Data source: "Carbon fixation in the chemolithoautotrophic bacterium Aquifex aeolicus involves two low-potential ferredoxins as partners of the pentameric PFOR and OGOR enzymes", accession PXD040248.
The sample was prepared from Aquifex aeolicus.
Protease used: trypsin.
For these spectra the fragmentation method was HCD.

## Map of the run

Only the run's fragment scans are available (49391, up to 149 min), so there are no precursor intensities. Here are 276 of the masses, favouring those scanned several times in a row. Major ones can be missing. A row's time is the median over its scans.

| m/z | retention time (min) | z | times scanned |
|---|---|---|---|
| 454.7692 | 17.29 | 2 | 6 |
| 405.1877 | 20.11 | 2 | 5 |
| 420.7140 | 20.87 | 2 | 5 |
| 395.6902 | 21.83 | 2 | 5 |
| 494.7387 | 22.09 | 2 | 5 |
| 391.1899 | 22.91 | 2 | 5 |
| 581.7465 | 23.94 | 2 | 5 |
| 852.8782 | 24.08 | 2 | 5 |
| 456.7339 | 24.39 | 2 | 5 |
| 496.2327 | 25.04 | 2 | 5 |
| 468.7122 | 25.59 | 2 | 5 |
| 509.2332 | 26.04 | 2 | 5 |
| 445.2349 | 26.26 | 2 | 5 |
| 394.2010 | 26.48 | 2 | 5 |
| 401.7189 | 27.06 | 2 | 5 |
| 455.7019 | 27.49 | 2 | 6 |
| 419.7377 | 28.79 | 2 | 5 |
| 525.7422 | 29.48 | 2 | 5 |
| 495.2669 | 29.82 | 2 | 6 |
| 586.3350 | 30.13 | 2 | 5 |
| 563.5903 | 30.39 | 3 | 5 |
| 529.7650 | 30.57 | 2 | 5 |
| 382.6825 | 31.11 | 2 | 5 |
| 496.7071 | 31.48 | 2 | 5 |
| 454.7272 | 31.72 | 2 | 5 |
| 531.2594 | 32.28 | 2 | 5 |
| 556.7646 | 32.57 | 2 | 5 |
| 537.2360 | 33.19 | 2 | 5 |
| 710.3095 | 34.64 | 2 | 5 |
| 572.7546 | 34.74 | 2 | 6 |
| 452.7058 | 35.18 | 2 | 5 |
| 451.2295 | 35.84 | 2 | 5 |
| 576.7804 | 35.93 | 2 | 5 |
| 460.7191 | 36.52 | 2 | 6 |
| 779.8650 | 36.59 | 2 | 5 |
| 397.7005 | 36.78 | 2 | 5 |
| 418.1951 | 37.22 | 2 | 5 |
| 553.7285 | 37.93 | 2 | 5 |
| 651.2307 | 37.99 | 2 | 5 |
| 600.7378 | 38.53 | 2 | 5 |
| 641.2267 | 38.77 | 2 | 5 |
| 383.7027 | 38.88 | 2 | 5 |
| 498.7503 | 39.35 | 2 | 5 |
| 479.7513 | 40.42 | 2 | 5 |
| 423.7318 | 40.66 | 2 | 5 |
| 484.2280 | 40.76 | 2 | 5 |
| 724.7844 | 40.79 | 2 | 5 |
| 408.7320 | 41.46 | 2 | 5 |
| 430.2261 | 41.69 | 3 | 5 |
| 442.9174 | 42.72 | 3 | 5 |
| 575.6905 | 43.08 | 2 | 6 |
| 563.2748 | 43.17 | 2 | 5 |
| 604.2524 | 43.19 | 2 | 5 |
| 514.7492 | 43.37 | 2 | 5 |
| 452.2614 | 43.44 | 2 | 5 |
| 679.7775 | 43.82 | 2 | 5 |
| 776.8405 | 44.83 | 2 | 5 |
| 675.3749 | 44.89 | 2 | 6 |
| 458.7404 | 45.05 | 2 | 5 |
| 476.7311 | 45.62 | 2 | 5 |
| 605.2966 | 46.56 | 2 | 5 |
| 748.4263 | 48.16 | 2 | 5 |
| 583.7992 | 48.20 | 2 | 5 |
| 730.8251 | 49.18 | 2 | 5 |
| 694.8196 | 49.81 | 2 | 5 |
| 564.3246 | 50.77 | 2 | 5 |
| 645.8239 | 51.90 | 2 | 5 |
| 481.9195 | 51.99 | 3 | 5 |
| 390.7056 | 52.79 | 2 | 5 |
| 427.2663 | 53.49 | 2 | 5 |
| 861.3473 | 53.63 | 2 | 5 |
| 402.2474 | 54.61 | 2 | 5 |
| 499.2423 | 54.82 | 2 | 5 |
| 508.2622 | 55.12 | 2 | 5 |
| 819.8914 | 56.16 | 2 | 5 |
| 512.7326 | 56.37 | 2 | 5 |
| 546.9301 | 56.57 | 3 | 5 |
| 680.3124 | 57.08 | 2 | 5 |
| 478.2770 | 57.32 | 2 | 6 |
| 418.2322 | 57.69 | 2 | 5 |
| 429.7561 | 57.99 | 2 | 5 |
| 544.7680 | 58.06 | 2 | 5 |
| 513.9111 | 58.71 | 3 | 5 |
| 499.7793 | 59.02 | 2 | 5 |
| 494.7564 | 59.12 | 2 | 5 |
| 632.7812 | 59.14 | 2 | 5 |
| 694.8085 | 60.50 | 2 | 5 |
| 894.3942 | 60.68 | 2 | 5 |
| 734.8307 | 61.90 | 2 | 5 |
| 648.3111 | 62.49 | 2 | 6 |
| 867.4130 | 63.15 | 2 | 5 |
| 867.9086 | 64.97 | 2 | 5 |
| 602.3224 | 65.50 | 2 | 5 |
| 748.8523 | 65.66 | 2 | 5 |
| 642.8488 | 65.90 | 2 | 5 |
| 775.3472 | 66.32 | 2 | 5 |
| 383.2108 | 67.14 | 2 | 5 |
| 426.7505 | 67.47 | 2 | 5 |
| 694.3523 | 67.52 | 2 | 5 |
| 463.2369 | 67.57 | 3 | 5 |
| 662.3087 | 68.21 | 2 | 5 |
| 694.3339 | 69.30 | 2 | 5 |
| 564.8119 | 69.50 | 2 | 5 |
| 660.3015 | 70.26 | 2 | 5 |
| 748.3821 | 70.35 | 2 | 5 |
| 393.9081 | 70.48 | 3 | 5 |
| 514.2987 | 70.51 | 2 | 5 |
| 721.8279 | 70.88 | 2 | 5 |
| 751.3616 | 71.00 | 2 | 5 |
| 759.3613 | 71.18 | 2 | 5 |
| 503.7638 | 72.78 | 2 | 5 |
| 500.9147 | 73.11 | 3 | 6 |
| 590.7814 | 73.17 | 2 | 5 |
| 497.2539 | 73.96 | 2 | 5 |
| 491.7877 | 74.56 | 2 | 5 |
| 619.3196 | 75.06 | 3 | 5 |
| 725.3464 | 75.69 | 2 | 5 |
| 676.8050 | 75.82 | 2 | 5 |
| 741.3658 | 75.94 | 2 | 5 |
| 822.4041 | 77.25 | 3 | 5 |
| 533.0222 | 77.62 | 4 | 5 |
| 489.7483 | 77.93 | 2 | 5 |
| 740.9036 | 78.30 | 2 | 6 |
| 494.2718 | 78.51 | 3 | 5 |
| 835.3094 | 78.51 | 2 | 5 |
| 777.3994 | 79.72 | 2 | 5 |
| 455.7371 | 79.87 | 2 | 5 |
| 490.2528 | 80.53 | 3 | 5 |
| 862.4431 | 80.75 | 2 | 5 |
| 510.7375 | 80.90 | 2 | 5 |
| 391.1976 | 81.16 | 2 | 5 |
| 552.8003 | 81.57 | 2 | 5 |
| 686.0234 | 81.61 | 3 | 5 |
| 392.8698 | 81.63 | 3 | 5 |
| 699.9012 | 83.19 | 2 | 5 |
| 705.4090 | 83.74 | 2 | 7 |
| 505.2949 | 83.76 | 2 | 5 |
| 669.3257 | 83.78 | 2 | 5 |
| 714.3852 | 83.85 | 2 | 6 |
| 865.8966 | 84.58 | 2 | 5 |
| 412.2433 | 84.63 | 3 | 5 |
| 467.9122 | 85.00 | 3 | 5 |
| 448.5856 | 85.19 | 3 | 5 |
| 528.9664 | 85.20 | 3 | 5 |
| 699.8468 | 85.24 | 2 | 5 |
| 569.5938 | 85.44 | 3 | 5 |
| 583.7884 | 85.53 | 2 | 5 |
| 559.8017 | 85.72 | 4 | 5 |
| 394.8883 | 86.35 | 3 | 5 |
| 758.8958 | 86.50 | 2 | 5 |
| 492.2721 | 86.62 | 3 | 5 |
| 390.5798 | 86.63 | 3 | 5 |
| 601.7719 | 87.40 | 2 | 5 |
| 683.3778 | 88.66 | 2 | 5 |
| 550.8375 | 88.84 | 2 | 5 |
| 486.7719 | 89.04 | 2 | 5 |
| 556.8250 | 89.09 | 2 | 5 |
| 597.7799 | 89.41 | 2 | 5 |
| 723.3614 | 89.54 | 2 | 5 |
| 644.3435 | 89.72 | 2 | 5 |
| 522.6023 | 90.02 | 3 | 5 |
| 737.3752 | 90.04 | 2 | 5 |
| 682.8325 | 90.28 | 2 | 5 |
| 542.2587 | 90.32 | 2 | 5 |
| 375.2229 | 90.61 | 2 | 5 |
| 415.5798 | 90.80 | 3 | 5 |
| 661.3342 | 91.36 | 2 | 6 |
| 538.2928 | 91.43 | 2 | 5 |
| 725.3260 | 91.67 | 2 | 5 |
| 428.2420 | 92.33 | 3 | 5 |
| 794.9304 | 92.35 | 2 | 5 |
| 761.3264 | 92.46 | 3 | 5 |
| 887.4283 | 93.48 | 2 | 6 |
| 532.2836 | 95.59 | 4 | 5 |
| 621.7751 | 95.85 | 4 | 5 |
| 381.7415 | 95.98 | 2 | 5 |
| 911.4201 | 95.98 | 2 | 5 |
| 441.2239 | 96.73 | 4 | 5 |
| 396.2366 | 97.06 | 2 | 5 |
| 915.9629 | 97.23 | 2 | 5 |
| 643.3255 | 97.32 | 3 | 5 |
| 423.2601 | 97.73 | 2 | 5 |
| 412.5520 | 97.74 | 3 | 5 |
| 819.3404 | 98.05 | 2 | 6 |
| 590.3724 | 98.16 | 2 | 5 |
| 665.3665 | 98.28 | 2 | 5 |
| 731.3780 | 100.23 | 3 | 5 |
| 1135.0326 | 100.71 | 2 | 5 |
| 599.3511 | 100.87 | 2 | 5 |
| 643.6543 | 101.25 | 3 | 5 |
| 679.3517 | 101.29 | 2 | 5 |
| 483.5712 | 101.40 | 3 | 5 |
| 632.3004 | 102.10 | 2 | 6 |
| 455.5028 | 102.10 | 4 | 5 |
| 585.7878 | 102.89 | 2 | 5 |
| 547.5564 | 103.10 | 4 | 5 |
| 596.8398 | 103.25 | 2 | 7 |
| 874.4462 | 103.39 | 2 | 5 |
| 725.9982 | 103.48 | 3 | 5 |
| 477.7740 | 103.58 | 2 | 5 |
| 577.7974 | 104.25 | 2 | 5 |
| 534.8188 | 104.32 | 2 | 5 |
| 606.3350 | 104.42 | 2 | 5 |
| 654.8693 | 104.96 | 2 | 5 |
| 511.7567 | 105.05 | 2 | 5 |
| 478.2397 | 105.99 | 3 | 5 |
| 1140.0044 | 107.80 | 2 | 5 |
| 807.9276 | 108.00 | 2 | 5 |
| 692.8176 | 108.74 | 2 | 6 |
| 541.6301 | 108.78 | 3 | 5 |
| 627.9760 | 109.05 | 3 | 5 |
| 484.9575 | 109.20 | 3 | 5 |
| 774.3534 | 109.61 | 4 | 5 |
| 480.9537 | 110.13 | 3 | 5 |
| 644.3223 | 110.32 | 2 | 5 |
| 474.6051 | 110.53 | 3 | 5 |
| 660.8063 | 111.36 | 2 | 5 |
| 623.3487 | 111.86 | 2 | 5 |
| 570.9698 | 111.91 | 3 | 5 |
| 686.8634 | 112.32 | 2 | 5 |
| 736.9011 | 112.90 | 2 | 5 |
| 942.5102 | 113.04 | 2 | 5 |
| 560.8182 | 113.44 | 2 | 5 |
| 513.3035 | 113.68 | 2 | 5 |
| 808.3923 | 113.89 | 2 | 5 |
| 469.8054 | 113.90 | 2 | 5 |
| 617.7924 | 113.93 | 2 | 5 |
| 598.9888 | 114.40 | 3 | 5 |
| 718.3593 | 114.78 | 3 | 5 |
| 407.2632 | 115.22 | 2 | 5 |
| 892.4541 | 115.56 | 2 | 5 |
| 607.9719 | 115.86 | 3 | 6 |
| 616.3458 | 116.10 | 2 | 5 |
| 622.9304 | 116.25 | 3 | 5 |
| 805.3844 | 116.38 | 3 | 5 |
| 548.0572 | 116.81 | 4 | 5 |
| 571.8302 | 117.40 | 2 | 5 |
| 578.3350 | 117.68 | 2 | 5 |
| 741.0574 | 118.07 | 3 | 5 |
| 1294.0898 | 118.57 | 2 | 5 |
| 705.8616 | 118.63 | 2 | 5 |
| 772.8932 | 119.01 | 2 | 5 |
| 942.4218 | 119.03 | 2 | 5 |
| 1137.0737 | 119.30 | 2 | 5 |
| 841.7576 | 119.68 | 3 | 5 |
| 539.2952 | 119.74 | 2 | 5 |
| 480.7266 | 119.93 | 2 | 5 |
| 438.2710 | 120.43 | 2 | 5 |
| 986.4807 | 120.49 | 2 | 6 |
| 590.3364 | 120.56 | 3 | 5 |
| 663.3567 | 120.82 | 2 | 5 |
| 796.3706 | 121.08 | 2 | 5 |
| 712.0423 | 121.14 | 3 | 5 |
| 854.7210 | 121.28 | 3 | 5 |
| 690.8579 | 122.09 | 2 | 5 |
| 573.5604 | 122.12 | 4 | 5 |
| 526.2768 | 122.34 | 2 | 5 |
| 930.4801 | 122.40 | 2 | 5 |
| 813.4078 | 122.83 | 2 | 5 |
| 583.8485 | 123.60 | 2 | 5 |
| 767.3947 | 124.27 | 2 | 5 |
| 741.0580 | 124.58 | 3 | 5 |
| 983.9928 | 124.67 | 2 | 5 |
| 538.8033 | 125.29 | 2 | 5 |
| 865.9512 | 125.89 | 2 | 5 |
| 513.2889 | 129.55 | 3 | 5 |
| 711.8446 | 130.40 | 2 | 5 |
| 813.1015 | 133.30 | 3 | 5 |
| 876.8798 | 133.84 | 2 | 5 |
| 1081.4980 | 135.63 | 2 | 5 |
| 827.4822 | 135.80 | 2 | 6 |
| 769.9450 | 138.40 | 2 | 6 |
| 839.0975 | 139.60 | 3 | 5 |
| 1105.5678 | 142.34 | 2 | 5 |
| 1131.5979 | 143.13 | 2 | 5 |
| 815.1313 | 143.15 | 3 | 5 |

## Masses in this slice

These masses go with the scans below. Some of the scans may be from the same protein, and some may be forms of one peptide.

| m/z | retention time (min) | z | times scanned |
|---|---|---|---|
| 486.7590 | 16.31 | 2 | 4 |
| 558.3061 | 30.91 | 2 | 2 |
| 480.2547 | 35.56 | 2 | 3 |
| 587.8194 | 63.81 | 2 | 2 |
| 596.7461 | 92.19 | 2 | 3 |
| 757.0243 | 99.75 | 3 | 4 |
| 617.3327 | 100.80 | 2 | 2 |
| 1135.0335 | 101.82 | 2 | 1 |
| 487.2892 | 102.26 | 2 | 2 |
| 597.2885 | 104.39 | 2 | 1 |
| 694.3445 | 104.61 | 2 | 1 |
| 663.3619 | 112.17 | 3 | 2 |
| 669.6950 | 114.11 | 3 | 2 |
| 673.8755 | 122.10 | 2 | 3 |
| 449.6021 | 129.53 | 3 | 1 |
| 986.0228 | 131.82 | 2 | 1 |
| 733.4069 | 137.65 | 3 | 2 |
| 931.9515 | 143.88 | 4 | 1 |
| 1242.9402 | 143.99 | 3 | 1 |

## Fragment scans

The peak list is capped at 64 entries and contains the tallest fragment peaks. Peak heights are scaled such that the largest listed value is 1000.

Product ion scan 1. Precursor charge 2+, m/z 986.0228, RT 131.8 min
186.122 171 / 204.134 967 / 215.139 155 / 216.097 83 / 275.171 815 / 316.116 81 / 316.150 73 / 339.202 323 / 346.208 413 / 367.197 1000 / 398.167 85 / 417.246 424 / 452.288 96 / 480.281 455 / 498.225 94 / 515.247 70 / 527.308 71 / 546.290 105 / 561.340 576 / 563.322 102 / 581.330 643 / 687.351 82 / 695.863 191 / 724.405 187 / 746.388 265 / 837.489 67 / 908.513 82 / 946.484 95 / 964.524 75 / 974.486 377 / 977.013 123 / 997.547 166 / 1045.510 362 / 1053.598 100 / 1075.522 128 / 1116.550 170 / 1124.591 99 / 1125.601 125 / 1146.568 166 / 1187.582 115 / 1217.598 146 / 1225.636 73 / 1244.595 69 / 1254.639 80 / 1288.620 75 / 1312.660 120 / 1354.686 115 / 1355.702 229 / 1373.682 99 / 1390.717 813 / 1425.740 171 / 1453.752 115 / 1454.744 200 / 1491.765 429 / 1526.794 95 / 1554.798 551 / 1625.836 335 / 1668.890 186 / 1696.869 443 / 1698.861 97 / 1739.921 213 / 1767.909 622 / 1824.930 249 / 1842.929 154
Proposed peptide: VN(-17.03)GLITPYRPMSLEAAAGK [likely]
Marked peaks: b4 at 367.197 | y2 at 204.134 | y3 at 275.171 | y13 at 1390.717 | b6 at 581.330 | b17 at 1767.909 | b14 at 1554.798 | b5 at 480.281 | b16 at 1696.869 | y14 at 1491.765 | y5 at 417.246 | y4 at 346.208 | b15 at 1625.836 | a4 at 339.202 | y14++ at 746.388 | b18 at 1824.930 | a17 at 1739.921 | y13++ at 695.863 | y2-H2O at 186.122 | b9 at 997.547 | IT internal at 215.139 | prec-H2O++ at 977.013 | b12 at 1312.660 | y6 at 546.290 | b6-H2O at 563.322 | y13-NH3 at 1373.682 | a5 at 452.288 | a14 at 1526.794 | y13-NH3++ at 687.351 | b11 at 1225.636

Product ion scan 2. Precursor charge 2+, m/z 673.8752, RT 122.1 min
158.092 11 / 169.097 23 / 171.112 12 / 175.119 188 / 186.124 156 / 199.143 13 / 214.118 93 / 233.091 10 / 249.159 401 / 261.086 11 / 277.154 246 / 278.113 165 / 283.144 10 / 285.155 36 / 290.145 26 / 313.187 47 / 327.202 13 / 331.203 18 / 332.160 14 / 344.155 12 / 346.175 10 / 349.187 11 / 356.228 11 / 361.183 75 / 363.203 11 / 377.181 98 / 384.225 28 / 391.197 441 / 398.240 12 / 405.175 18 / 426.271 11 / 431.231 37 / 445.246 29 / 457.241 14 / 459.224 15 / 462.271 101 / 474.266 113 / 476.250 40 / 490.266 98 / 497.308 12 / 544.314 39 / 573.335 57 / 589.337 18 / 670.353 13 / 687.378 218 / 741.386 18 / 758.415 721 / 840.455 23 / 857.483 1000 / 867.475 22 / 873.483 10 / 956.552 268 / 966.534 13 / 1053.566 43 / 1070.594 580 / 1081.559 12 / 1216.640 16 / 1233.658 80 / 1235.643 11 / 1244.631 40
Proposed peptide: IYNVVANVIADR [near certain]
Marked peaks: y8 at 857.483 | y7 at 758.415 | y10 at 1070.594 | b3 at 391.197 | a2 at 249.159 | y9 at 956.552 | b2 at 277.154 | y6 at 687.378 | y1 at 175.119 | YN internal at 278.113 | NV-CO internal at 186.124 | y4 at 474.266 | a4 at 462.271 | b4 at 490.266 | YNV internal at 377.181 | NV internal at 214.118 | y11 at 1233.658 | y3 at 361.183 | y5 at 573.335 | NVV internal at 313.187 | y10-NH3 at 1053.566 | YNVV internal at 476.250 | VAN internal at 285.155 | NVVA internal at 384.225 | y2 at 290.145 | y8-NH3 at 840.455 | y7-NH3 at 741.386 | b5 at 589.337 | y11-NH3 at 1216.640 | y4-NH3 at 457.241 | NVI internal at 327.202 | y6-NH3 at 670.353 | VV internal at 199.143 | ANVI internal at 398.240 | y3-NH3 at 344.155 | VA internal at 171.112 | a3 at 363.203 | y1-NH3 at 158.092 | b8 at 873.483

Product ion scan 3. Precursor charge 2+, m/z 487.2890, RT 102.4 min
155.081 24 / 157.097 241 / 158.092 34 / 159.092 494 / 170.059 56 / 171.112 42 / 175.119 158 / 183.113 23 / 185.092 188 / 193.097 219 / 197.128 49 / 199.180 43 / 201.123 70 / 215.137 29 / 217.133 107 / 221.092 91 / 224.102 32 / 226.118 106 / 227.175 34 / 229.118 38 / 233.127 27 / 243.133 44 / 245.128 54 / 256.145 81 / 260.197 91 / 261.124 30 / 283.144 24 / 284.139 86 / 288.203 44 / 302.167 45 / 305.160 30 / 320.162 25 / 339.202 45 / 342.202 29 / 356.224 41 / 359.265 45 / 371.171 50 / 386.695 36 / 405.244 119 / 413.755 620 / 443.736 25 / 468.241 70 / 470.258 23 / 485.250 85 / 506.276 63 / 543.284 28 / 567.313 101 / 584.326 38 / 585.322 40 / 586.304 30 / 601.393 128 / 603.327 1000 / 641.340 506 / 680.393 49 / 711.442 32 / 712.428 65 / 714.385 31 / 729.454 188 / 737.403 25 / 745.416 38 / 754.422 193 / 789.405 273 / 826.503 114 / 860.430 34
Proposed peptide: FPQIEVIK [near certain]
Marked peaks: y7++ at 413.755 | y6 at 729.454 | y5 at 601.393 | y7-NH3++ at 405.244 | y7 at 826.503 | a2 at 217.133 | PQIEV internal at 567.313 | y2 at 260.197 | y6-NH3 at 712.428 | b2 at 245.128 | PQIEVI internal at 680.393 | PQI internal at 339.202 | y3 at 359.265 | y6-H2O++ at 356.224 | y6-H2O at 711.442 | b6 at 714.385 | IEV internal at 342.202 | QIEV internal at 470.258

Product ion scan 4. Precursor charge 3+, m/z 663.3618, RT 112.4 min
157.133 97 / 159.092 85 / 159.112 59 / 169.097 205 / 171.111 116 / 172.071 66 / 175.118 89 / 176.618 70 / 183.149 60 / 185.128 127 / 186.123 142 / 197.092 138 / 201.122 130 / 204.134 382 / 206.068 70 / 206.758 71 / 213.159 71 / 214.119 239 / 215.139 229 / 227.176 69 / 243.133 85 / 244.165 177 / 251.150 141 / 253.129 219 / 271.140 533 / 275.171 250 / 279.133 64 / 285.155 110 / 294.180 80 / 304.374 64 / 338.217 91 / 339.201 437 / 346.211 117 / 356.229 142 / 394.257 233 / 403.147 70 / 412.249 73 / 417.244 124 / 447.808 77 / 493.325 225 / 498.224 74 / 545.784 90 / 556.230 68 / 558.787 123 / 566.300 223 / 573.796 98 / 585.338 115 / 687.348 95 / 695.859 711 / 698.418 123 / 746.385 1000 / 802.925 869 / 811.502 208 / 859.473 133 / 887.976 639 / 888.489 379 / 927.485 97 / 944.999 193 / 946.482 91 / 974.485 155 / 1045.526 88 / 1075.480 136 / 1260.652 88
Proposed peptide: VNGLITPYRPMSLEAAAGK [near certain]
Marked peaks: y14++ at 746.385 | y15++ at 802.925 | y13++ at 695.859 | y17++ at 887.976 | b3 at 271.140 | y2 at 204.134 | y3 at 275.171 | b2 at 214.119 | IT internal at 215.139 | b3-H2O at 253.129 | y18++ at 944.999 | y10 at 974.485 | a2 at 186.123 | b2-NH3 at 197.092 | y16++ at 859.473 | SL internal at 201.122 | y5 at 417.244 | y4 at 346.211 | GL internal at 171.111 | NGL internal at 285.155 | y13-NH3++ at 687.348 | LE internal at 243.133 | LI internal at 227.176 | NG internal at 172.071

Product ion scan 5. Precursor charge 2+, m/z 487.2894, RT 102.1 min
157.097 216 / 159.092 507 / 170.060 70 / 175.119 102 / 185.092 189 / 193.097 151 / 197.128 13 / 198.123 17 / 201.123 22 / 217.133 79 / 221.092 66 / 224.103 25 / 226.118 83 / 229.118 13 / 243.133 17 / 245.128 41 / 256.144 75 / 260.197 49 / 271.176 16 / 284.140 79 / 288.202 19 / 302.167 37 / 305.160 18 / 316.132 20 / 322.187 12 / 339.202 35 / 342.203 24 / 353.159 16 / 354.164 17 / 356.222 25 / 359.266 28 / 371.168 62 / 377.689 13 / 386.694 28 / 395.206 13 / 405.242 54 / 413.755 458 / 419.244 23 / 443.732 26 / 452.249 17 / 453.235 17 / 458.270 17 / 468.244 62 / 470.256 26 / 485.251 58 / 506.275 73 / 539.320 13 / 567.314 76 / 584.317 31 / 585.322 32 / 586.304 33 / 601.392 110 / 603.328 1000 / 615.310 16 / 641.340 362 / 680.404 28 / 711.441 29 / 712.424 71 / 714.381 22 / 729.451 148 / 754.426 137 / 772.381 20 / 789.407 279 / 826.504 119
Same precursor as scan 3 and at about the same time. Recurring here: scan 3's b2, b6, y2, y3, y5, y6, y7 and y7++.
Proposed peptide: FPQIEVIK [very likely]
Marked peaks: y7++ at 413.755 | y6 at 729.451 | y7 at 826.504 | y5 at 601.392 | a2 at 217.133 | PQIEV internal at 567.314 | y6-NH3 at 712.424 | PQIE internal at 468.244 | y7-NH3++ at 405.242 | y2 at 260.197 | b2 at 245.128 | PQI internal at 339.202 | y6-H2O at 711.441 | y3 at 359.266 | y6-H2O++ at 356.222 | IEV internal at 342.203 | b6 at 714.381 | b5 at 615.310

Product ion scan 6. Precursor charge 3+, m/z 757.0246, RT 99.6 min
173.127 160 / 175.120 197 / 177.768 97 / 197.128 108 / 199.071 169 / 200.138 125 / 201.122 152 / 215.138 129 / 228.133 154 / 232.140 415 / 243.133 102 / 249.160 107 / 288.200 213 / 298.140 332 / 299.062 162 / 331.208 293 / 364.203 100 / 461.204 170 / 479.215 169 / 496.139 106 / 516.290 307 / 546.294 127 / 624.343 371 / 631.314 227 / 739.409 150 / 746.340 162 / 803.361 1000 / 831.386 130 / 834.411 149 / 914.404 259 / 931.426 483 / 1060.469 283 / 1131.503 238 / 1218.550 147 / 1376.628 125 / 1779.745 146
Proposed peptide: ESVYITVTGTSAEQGDDGQVGR [near certain]
Marked peaks: y8 at 803.361 | y9 at 931.426 | y2 at 232.140 | b3-H2O at 298.140 | y5 at 516.290 | y3 at 331.208 | y10 at 1060.469 | y9-NH3 at 914.404 | y11 at 1131.503 | y6 at 631.314 | y1 at 175.120 | b4-H2O at 461.204 | b2-H2O at 199.071 | b4 at 479.215 | y7 at 746.340 | TV-CO internal at 173.127 | QV internal at 228.133 | TV internal at 201.122 | y12 at 1218.550 | IT internal at 215.138 | QV-CO internal at 200.138 | y14 at 1376.628 | IT-H2O internal at 197.128

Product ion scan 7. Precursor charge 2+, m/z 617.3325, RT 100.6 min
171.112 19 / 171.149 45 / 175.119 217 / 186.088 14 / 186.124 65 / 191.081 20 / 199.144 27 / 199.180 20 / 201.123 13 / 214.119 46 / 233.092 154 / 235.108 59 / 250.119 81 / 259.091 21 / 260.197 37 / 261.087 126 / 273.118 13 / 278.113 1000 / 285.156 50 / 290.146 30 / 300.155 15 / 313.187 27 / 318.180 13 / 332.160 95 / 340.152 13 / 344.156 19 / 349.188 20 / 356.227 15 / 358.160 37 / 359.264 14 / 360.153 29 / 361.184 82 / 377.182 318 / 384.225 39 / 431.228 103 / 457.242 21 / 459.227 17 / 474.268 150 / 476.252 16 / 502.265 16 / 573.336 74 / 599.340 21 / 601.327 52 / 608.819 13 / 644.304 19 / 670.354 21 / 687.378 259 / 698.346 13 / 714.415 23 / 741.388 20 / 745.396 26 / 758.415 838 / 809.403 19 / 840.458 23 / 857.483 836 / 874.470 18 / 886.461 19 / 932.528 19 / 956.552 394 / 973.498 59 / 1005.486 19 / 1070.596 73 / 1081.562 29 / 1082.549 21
Compared with scan 2, the neutral mass is about 113.09 Da lighter. The peaks in common include scan 2's y3, y4, y5, y6, y7, y8, y9 and y10. Moved by the same mass: scan 2's b3 to 278.113 (b2 here), b4 to 377.182 (b3 here), b5 to 476.252 (b4 here).
Proposed peptide: YNVVANVIADR [near certain]
Marked peaks: b2 at 278.113 | y7 at 758.415 | y8 at 857.483 | y9 at 956.552 | b3 at 377.182 | y6 at 687.378 | y1 at 175.119 | y4 at 474.268 | b2-NH3 at 261.087 | y3 at 361.184 | a2 at 250.119 | y5 at 573.336 | y10 at 1070.596 | NV-CO internal at 186.124 | VAN internal at 285.156 | NV internal at 214.119 | VV-CO internal at 171.149 | NVVA internal at 384.225 | y2 at 290.146 | b3-NH3 at 360.153 | VV internal at 199.144 | NVV internal at 313.187 | y8-NH3 at 840.458 | y4-NH3 at 457.242 | y6-NH3 at 670.354 | y7-NH3 at 741.388 | a3 at 349.188 | b6-NH3 at 644.304 | VA internal at 171.112 | y3-NH3 at 344.156 | b4-NH3 at 459.227 | b4 at 476.252 | IAD internal at 300.155 | AN internal at 186.088 | y2-NH3 at 273.118 | prec-NH3++ at 608.819

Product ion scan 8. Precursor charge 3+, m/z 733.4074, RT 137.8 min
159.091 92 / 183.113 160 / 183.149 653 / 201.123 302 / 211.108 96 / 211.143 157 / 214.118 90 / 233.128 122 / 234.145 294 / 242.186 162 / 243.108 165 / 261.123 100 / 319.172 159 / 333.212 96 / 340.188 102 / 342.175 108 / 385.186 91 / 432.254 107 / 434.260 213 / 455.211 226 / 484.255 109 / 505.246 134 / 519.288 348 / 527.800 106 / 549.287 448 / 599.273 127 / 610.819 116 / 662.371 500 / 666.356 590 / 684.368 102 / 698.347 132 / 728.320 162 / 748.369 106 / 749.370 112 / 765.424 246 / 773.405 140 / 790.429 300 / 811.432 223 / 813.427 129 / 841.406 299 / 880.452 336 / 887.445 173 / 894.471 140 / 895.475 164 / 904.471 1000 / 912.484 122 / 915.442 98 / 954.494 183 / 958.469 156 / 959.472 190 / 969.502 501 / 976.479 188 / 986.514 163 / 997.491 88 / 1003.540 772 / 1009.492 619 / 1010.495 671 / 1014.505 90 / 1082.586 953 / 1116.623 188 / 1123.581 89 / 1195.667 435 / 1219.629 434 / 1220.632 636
Proposed peptide: no reliable match

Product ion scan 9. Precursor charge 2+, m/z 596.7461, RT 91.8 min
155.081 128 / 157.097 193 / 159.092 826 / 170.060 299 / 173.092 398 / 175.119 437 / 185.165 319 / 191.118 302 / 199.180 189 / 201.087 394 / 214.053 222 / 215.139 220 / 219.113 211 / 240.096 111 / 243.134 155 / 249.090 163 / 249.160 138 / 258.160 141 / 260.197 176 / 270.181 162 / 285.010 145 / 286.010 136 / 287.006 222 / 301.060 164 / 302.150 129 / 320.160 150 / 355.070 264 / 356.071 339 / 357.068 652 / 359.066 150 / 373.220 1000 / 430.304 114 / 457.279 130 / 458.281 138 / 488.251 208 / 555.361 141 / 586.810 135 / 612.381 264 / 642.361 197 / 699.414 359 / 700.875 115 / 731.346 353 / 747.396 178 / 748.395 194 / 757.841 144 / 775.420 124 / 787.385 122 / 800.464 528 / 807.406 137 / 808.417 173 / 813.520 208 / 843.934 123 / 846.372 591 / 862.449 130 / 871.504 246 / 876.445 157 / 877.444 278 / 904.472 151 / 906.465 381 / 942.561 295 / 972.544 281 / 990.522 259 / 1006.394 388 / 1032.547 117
Proposed peptide: no confident match

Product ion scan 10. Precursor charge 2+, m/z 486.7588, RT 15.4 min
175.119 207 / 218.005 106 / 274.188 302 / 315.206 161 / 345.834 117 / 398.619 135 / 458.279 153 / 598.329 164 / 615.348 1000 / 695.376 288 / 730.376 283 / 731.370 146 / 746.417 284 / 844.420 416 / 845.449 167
Proposed peptide: KNDPTLER [very likely]
Marked peaks: y5 at 615.348 | y7 at 844.420 | y6 at 730.376 | y1 at 175.119 | y5-NH3 at 598.329

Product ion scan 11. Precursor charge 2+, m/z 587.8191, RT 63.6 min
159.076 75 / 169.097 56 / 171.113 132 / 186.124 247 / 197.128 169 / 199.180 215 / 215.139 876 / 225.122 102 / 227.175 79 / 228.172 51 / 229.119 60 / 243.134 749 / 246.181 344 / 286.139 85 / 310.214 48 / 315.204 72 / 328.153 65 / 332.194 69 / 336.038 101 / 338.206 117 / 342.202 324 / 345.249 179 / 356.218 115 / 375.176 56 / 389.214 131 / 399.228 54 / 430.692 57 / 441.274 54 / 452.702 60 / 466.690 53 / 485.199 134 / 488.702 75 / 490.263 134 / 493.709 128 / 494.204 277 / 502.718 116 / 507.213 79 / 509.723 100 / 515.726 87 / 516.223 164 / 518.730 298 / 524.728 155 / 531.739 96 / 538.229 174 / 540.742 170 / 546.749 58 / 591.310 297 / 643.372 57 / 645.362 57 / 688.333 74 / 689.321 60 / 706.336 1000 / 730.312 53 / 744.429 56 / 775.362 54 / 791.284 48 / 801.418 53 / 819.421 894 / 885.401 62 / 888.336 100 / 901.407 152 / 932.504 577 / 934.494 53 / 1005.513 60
Proposed peptide: EIIIDTTGGQK [near certain]
Marked peaks: y7 at 706.336 | y8 at 819.421 | a2 at 215.139 | b2 at 243.134 | y9 at 932.504 | IID internal at 342.202 | y6 at 591.310 | II-CO internal at 199.180 | y5 at 490.263 | y4 at 389.214 | b3-H2O at 338.206 | b3 at 356.218 | b2-H2O at 225.122 | II internal at 227.175 | TG internal at 159.076 | y7-H2O at 688.333 | y3 at 332.194 | ID internal at 229.119 | y8-H2O at 801.418

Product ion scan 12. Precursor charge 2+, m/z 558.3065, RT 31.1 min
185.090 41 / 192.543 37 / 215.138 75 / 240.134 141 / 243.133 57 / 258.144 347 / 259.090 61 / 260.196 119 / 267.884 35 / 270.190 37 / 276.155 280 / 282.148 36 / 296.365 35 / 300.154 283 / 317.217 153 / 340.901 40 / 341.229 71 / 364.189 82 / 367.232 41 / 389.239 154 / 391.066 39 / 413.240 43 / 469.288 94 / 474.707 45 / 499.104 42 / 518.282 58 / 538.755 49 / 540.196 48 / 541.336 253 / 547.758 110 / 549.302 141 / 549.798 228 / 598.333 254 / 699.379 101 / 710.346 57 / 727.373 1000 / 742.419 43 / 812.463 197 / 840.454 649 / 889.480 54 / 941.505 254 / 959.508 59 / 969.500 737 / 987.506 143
Proposed peptide: RIAQEELEK [near certain]
Marked peaks: b6 at 727.373 | b8 at 969.500 | b7 at 840.454 | y2-H2O at 258.144 | y2 at 276.155 | b5 at 598.333 | a8 at 941.505 | prec-NH3++ at 549.798 | a7 at 812.463 | y3 at 389.239 | prec-H2O++ at 549.302 | a6 at 699.379 | b4 at 469.288 | b6++ at 364.189 | EL-CO internal at 215.138 | b3 at 341.229 | EE internal at 259.090 | y8 at 959.508 | y4 at 518.282 | EL internal at 243.133 | b6-NH3 at 710.346 | b2 at 270.190

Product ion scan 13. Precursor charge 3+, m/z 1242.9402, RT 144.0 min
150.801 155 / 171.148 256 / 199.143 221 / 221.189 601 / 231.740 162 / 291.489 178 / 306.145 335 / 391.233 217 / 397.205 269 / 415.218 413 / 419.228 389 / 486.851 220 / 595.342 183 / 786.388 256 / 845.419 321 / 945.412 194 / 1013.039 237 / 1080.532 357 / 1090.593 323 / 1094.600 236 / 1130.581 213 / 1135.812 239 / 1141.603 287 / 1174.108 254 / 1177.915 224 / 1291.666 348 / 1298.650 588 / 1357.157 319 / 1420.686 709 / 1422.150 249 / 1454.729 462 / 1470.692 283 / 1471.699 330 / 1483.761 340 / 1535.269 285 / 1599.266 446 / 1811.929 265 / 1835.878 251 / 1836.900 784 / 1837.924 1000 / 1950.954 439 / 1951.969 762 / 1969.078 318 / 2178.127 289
Proposed peptide: VVSEIEEVEEAYC(+57.02)YLVSQ(+0.98)IGKPINEPQVC(+57.02)DVK picked at isotope +2 [very likely]
Marked peaks: y24++ at 1420.686 | y11 at 1298.650 | y27++ at 1599.266 | b4 at 415.218 | y13 at 1483.761 | y7 at 845.419 | b4-H2O at 397.205 | b7 at 786.388 | a2 at 171.148 | y18++ at 1013.039 | b2 at 199.143

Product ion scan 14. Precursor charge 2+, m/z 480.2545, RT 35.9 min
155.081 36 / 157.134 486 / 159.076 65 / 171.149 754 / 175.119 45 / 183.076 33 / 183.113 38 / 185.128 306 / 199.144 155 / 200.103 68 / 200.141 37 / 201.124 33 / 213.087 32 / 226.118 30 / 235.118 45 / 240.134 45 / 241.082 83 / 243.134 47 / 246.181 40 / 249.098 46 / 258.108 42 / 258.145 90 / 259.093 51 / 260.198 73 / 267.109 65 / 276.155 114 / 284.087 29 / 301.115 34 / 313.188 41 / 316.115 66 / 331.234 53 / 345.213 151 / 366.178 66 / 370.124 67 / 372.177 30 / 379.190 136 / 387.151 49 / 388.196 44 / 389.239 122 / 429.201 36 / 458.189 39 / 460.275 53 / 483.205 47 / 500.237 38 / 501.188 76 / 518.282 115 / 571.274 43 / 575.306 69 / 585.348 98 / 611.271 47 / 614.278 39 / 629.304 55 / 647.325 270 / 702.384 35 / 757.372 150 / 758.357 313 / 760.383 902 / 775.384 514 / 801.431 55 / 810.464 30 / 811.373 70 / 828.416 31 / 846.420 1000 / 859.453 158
Against scan 12, this peptide measures about 156.10 Da lighter. The peaks in common include that scan's y2, y3 and y4. Moved by the same mass: scan 12's b3 to 185.128 (b2 here), b4 to 313.188 (b3 here), b6 to 571.274 (b5 here).
Proposed peptide: IAQEELEK [near certain]
Marked peaks: y7 at 846.420 | y6 at 775.384 | a2 at 157.134 | y6-NH3 at 758.357 | b2 at 185.128 | y5 at 647.325 | y6-H2O at 757.372 | y6-H2O++ at 379.190 | y3 at 389.239 | y4 at 518.282 | y2 at 276.155 | y2-H2O at 258.145 | EE-H2O internal at 241.082 | AQ internal at 200.103 | EE internal at 259.093 | QEE internal at 387.151 | EL internal at 243.134 | y6++ at 388.196 | b5 at 571.274 | QE internal at 258.108 | b3 at 313.188 | AQEE internal at 458.189 | QEEL internal at 500.237 | y7-H2O at 828.416 | EEL internal at 372.177

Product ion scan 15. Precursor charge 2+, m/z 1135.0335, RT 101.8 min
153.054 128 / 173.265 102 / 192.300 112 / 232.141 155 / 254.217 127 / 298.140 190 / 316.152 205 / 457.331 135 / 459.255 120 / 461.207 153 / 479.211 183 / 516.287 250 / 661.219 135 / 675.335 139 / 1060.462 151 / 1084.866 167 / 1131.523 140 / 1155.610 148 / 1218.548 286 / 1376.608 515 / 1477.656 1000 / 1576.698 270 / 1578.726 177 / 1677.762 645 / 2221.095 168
Same neutral mass as scan 6, in a different charge state, but 2 min later. The peaks in common include that scan's b4, y2, y5, y10, y11, y12 and y14.
Proposed peptide: ESVYITVTGTSAEQGDDGQVGR [near certain]
Marked peaks: y15 at 1477.656 | y17 at 1677.762 | y14 at 1376.608 | y12 at 1218.548 | y16 at 1576.698 | y5 at 516.287 | b3 at 316.152 | b3-H2O at 298.140 | b4 at 479.211 | y2 at 232.141 | b4-H2O at 461.207 | y10 at 1060.462 | y11 at 1131.523 | b6-H2O at 675.335

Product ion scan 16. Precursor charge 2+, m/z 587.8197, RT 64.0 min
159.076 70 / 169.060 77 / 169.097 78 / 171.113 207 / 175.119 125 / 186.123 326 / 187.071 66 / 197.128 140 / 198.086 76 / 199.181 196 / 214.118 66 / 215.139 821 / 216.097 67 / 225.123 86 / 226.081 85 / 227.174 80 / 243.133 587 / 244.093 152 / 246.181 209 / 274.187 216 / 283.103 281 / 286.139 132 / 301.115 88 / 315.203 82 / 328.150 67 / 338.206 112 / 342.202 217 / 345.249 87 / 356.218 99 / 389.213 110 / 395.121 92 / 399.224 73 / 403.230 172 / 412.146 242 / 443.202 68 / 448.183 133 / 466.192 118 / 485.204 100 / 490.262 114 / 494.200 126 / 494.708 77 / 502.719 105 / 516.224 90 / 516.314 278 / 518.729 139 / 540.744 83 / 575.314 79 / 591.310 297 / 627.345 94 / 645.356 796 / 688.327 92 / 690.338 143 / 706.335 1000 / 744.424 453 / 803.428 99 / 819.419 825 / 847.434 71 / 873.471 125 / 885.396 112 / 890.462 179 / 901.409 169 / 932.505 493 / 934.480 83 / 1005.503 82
The same precursor as scan 11 and at about the same time. The peaks in common include scan 11's b2, b3, y4, y5, y6, y7, y8 and y9.
Proposed peptide: EIIIDTTGGQK [near certain]
Marked peaks: y7 at 706.335 | y8 at 819.419 | a2 at 215.139 | b2 at 243.133 | y9 at 932.505 | y6 at 591.310 | IID internal at 342.202 | y5 at 490.262 | b3-H2O at 338.206 | y4 at 389.213 | b3 at 356.218 | y7-H2O at 688.327 | b2-H2O at 225.123 | TGG-H2O internal at 198.086 | TGG internal at 216.097

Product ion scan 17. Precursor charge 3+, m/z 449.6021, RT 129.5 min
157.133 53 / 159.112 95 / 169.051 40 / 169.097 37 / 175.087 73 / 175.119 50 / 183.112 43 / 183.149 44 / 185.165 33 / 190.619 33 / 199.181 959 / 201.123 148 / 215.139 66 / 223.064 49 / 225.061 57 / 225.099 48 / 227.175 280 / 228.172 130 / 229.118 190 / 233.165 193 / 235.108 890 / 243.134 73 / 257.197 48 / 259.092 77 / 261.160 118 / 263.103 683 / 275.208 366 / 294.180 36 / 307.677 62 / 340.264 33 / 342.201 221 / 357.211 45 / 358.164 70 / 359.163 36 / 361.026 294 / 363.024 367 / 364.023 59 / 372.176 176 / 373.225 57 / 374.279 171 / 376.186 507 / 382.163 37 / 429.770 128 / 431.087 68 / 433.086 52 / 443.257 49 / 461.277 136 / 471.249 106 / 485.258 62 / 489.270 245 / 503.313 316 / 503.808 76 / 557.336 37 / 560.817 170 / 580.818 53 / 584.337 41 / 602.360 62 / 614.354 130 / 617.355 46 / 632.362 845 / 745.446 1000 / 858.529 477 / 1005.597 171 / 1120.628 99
Proposed peptide: LLDFLIEEVKK [near certain]
Marked peaks: y6 at 745.446 | a2 at 199.181 | DF-CO internal at 235.108 | y5 at 632.362 | DF internal at 263.103 | LDF internal at 376.186 | y7 at 858.529 | y2 at 275.208 | y4 at 503.313 | b2 at 227.175 | b4 at 489.270 | b3 at 342.201 | FL-CO internal at 233.165 | LD internal at 229.118 | IEE internal at 372.176 | y8 at 1005.597 | y3 at 374.279 | y9++ at 560.817 | LD-CO internal at 201.123 | a4 at 461.277 | VK internal at 228.172 | y5-H2O at 614.354 | y7++ at 429.770 | FL internal at 261.160 | y9 at 1120.628 | EE internal at 259.092 | IE internal at 243.134 | IE-CO internal at 215.139 | y5-H2O++ at 307.677 | LIEE internal at 485.258 | b5 at 602.360 | y6++ at 373.225 | y2-H2O at 257.197 | y10++ at 617.355 | EVK internal at 357.211 | b5-H2O at 584.337

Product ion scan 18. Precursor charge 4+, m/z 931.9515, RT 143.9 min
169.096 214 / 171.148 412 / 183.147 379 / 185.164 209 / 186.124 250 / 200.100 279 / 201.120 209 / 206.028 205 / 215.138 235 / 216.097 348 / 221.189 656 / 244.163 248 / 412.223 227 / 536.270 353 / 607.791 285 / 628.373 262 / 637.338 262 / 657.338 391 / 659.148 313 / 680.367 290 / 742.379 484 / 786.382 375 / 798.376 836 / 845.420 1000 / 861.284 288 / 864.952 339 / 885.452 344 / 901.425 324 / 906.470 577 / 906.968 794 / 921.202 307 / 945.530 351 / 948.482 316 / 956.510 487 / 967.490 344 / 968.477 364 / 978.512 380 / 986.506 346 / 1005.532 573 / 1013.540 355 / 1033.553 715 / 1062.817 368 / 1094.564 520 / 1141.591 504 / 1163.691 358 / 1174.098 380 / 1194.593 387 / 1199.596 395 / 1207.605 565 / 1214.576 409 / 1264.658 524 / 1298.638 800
Proposed peptide: VVSEIEEVEEAYC(+57.02)YLVSQ(+0.98)IGKPINEPQVC(+57.02)DVK [toss-up]; else VVSEIEEVEEAYC(+57.02)YLVSQIGKPINEPQVC(+57.02)DVK picked at isotope +1 [long shot]
Marked peaks, taking the likeliest candidate: y7 at 845.420 | y11 at 1298.638 | y16++ at 906.968 | y19++ at 1094.564 | y17++ at 956.510 | y13++ at 742.379 | a2 at 171.148 | b11 at 1214.576 | b6 at 657.338 | b7 at 786.382 | b8 at 885.452

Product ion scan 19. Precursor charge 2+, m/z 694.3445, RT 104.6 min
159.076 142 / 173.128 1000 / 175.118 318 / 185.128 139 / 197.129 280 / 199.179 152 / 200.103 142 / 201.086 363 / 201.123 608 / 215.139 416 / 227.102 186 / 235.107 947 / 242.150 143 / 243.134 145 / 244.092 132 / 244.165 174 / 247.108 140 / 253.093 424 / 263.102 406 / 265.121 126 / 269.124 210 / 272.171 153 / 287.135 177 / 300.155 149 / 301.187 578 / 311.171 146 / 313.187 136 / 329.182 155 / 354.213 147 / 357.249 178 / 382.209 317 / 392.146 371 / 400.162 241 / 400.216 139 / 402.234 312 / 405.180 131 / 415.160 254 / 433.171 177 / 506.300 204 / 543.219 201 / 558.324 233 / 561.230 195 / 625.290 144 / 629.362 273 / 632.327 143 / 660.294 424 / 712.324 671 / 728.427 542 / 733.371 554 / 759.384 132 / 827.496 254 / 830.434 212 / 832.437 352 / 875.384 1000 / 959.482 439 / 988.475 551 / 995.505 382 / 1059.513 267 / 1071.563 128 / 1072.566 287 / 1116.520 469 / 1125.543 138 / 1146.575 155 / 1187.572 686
Proposed peptide: SIAGALYSTAYDR [near certain]
Marked peaks: a2 at 173.128 | y7 at 875.384 | y11 at 1187.572 | y6 at 712.324 | b2 at 201.123 | a4 at 301.187 | y8 at 988.475 | y10 at 1116.520 | y1 at 175.118 | b5-H2O at 382.209 | y9 at 1059.513 | a3 at 244.165 | b4 at 329.182 | b4-H2O at 311.171 | y5 at 625.290 | IAG internal at 242.150 | AGA internal at 200.103 | b5 at 400.216 | IAGA internal at 313.187

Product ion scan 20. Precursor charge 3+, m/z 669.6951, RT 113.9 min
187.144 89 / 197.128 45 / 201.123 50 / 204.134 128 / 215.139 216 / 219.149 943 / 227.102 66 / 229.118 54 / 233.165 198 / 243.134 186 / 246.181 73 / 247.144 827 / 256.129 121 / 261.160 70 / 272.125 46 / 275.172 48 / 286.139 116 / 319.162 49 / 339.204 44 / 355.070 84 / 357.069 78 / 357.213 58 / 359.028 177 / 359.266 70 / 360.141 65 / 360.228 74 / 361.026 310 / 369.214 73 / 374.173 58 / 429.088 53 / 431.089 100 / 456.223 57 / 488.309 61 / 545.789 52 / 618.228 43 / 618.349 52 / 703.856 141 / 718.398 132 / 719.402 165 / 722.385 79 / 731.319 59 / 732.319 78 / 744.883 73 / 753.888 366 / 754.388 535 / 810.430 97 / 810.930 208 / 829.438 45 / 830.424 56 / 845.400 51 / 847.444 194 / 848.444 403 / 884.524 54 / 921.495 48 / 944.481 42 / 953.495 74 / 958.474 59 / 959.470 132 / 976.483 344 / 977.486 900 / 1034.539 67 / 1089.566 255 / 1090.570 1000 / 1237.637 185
Proposed peptide: VN(+0.98)GLITPYRPM(+15.99)SLEAAAGK picked at isotope +2 [long shot]; else VNGLITPYRPM(+15.99)SLEAAAGK picked at isotope +3 [long shot]
Marked peaks, taking the likeliest candidate: y14++ at 754.388 | y15++ at 810.930 | y13++ at 703.856 | y2 at 204.134 | y14-CH4SO++ at 722.385 | y18++ at 953.495 | b15++ at 830.424 | y3 at 275.172 | y18-CH4SO++ at 921.495 | b3 at 272.125 | y9-CH4SO at 829.438 | y18-H2O++ at 944.481

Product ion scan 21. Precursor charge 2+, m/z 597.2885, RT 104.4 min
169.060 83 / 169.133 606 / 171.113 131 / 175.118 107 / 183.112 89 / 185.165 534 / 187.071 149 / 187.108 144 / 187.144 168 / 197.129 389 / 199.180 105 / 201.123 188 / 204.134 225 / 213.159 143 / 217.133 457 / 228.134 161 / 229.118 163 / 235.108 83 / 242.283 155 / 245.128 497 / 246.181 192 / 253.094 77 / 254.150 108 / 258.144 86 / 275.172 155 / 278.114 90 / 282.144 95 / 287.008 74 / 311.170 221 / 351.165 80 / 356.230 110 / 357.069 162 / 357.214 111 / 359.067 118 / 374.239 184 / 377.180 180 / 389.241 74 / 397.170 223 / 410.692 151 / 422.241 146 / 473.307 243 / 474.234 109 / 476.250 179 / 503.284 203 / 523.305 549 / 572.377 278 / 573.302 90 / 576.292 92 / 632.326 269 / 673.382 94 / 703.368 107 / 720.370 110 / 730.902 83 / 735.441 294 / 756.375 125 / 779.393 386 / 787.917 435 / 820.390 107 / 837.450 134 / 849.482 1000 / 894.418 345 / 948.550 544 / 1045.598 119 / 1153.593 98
Proposed peptide: EGLDFENLEK [very likely]
Marked peaks: y6 at 779.393 | y7 at 894.418 | y5 at 632.326 | b4-H2O at 397.170 | y4 at 503.284 | b2 at 187.071 | b3-H2O at 282.144 | y2-H2O at 258.144 | b2-H2O at 169.060 | y3 at 389.241
Probably mixed in: FPVNYVVQVK, 2+, precursor 596.84. Ions: b2 at 245.128 | y2 at 246.181 | y3 at 374.239 | y4 at 473.307 | y5 at 572.377 | b6 at 720.370 | y6 at 735.441 | y7 at 849.482 | y8 at 948.550 | y9 at 1045.598

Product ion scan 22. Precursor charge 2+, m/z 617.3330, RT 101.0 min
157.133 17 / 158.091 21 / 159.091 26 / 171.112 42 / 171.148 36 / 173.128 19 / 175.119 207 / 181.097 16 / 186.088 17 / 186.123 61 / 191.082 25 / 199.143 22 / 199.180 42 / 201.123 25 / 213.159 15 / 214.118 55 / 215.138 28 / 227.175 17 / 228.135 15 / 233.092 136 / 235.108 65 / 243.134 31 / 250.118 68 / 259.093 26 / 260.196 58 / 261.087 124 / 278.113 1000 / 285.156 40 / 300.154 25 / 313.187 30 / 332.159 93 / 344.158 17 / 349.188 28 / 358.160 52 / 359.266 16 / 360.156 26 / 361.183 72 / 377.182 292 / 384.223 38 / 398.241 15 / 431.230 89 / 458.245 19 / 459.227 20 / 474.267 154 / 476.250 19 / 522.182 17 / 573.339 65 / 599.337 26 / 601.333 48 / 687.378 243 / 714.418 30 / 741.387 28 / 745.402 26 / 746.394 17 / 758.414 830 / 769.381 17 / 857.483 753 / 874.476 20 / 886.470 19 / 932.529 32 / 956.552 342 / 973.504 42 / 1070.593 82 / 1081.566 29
The same precursor as scan 7 and at about the same time. The peaks in common include scan 7's y3, y4, y5, y6, y7, y8, y9 and y10.
Proposed peptide: YNVVANVIADR [near certain]
Marked peaks: b2 at 278.113 | y7 at 758.414 | y8 at 857.483 | y9 at 956.552 | b3 at 377.182 | y6 at 687.378 | y1 at 175.119 | y4 at 474.267 | b2-NH3 at 261.087 | y10 at 1070.593 | y3 at 361.183 | a2 at 250.118 | y5 at 573.339 | NV-CO internal at 186.123 | NV internal at 214.118 | VA internal at 171.112 | VAN internal at 285.156 | NVVA internal at 384.223 | VV-CO internal at 171.148 | NVV internal at 313.187 | y7-NH3 at 741.387 | a3 at 349.188 | b3-NH3 at 360.156 | IAD internal at 300.154 | VV internal at 199.143 | y1-NH3 at 158.091 | b4-NH3 at 459.227 | b4 at 476.250 | b4-H2O at 458.245 | y3-NH3 at 344.158 | AN internal at 186.088 | VI internal at 213.159 | ANVI internal at 398.241

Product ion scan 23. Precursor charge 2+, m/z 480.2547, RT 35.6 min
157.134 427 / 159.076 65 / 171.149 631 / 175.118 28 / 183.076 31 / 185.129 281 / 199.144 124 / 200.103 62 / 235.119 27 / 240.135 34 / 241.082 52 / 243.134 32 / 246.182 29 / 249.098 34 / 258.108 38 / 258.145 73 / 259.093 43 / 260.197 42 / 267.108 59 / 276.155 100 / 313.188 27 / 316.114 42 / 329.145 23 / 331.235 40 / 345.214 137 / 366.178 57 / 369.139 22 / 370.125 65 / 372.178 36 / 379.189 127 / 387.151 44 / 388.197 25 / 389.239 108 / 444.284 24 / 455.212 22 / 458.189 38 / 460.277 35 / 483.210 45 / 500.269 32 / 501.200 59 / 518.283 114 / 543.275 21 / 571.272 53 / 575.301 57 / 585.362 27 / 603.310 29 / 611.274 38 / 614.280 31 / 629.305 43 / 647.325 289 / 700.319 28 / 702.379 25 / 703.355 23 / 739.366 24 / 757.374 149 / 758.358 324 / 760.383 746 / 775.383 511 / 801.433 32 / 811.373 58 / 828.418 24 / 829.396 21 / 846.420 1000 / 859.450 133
The same precursor as scan 14 and at about the same time. Recurring here: scan 14's b5, y2, y3, y4, y5, y6, y6++ and y7.
Proposed peptide: IAQEELEK [near certain]
Marked peaks: y7 at 846.420 | y6 at 775.383 | a2 at 157.134 | y6-NH3 at 758.358 | y5 at 647.325 | b2 at 185.129 | y6-H2O at 757.374 | y6-H2O++ at 379.189 | y4 at 518.283 | y3 at 389.239 | y2 at 276.155 | y2-H2O at 258.145 | AQ internal at 200.103 | b5 at 571.272 | EE-H2O internal at 241.082 | QEE internal at 387.151 | EE internal at 259.093 | QE internal at 258.108 | AQEE internal at 458.189 | EEL internal at 372.178 | y4-H2O at 500.269 | EL internal at 243.134 | b3 at 313.188 | y6++ at 388.197 | y7-H2O at 828.418 | AQE internal at 329.145 | QEE-H2O internal at 369.139 | y7-NH3 at 829.396 | a5 at 543.275

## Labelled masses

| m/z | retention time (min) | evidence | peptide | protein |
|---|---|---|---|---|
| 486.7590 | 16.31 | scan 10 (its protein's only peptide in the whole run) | KNDPTLER | Uncharacterized protein (O66549) (rests on one peptide) |
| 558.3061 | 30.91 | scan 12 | RIAQEELEK | mat |
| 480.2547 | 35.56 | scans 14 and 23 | IAQEELEK | mat |
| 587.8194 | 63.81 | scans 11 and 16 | EIIIDTTGGQK | aq_376 |
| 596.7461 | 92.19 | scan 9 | unassigned | - |
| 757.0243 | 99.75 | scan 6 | ESVYITVTGTSAEQGDDGQVGR | mat |
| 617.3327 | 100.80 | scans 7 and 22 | YNVVANVIADR | mat |
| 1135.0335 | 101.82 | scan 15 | ESVYITVTGTSAEQGDDGQVGR | mat |
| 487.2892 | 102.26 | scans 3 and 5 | FPQIEVIK | aq_376 |
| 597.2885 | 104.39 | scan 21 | EGLDFENLEK | aq_376 |
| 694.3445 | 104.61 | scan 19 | SIAGALYSTAYDR | aq_376 |
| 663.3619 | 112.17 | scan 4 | VNGLITPYRPMSLEAAAGK | mat |
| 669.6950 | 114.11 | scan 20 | VN(+0.98)GLITPYRPM(+15.99)SLEAAAGK picked at isotope +2 (only a guess) | mat, if the peptide is right |
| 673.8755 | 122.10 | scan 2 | IYNVVANVIADR | mat |
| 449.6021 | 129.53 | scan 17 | LLDFLIEEVKK | aq_1570 |
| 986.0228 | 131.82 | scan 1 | VN(-17.03)GLITPYRPMSLEAAAGK (uncertain) | mat, if the peptide is right |
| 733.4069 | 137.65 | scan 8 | unassigned | - |
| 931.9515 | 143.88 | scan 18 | VVSEIEEVEEAYC(+57.02)YLVSQ(+0.98)IGKPINEPQVC(+57.02)DVK (uncertain) | mat, if the peptide is right |
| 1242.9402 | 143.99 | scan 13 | VVSEIEEVEEAYC(+57.02)YLVSQ(+0.98)IGKPINEPQVC(+57.02)DVK picked at isotope +2 | mat |

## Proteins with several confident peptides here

- Scans 2, 4, 6, 7, 12, 13, 14, 15, 22 and 23: 7 peptides of Probable S-adenosylmethionine synthase (mat, O67275). These scans cover residues 265-286, 290-308, 317-360 and 376-384 of its 400 residues. Scans 1, 18 and 20 may belong here too.
- Scans 3, 5, 11, 16, 19 and 21: 4 peptides of Uncharacterized protein aq_376 (aq_376, O66698). These scans cover residues 227-234, 237-246, 267-277 and 280-292 of its 313 residues.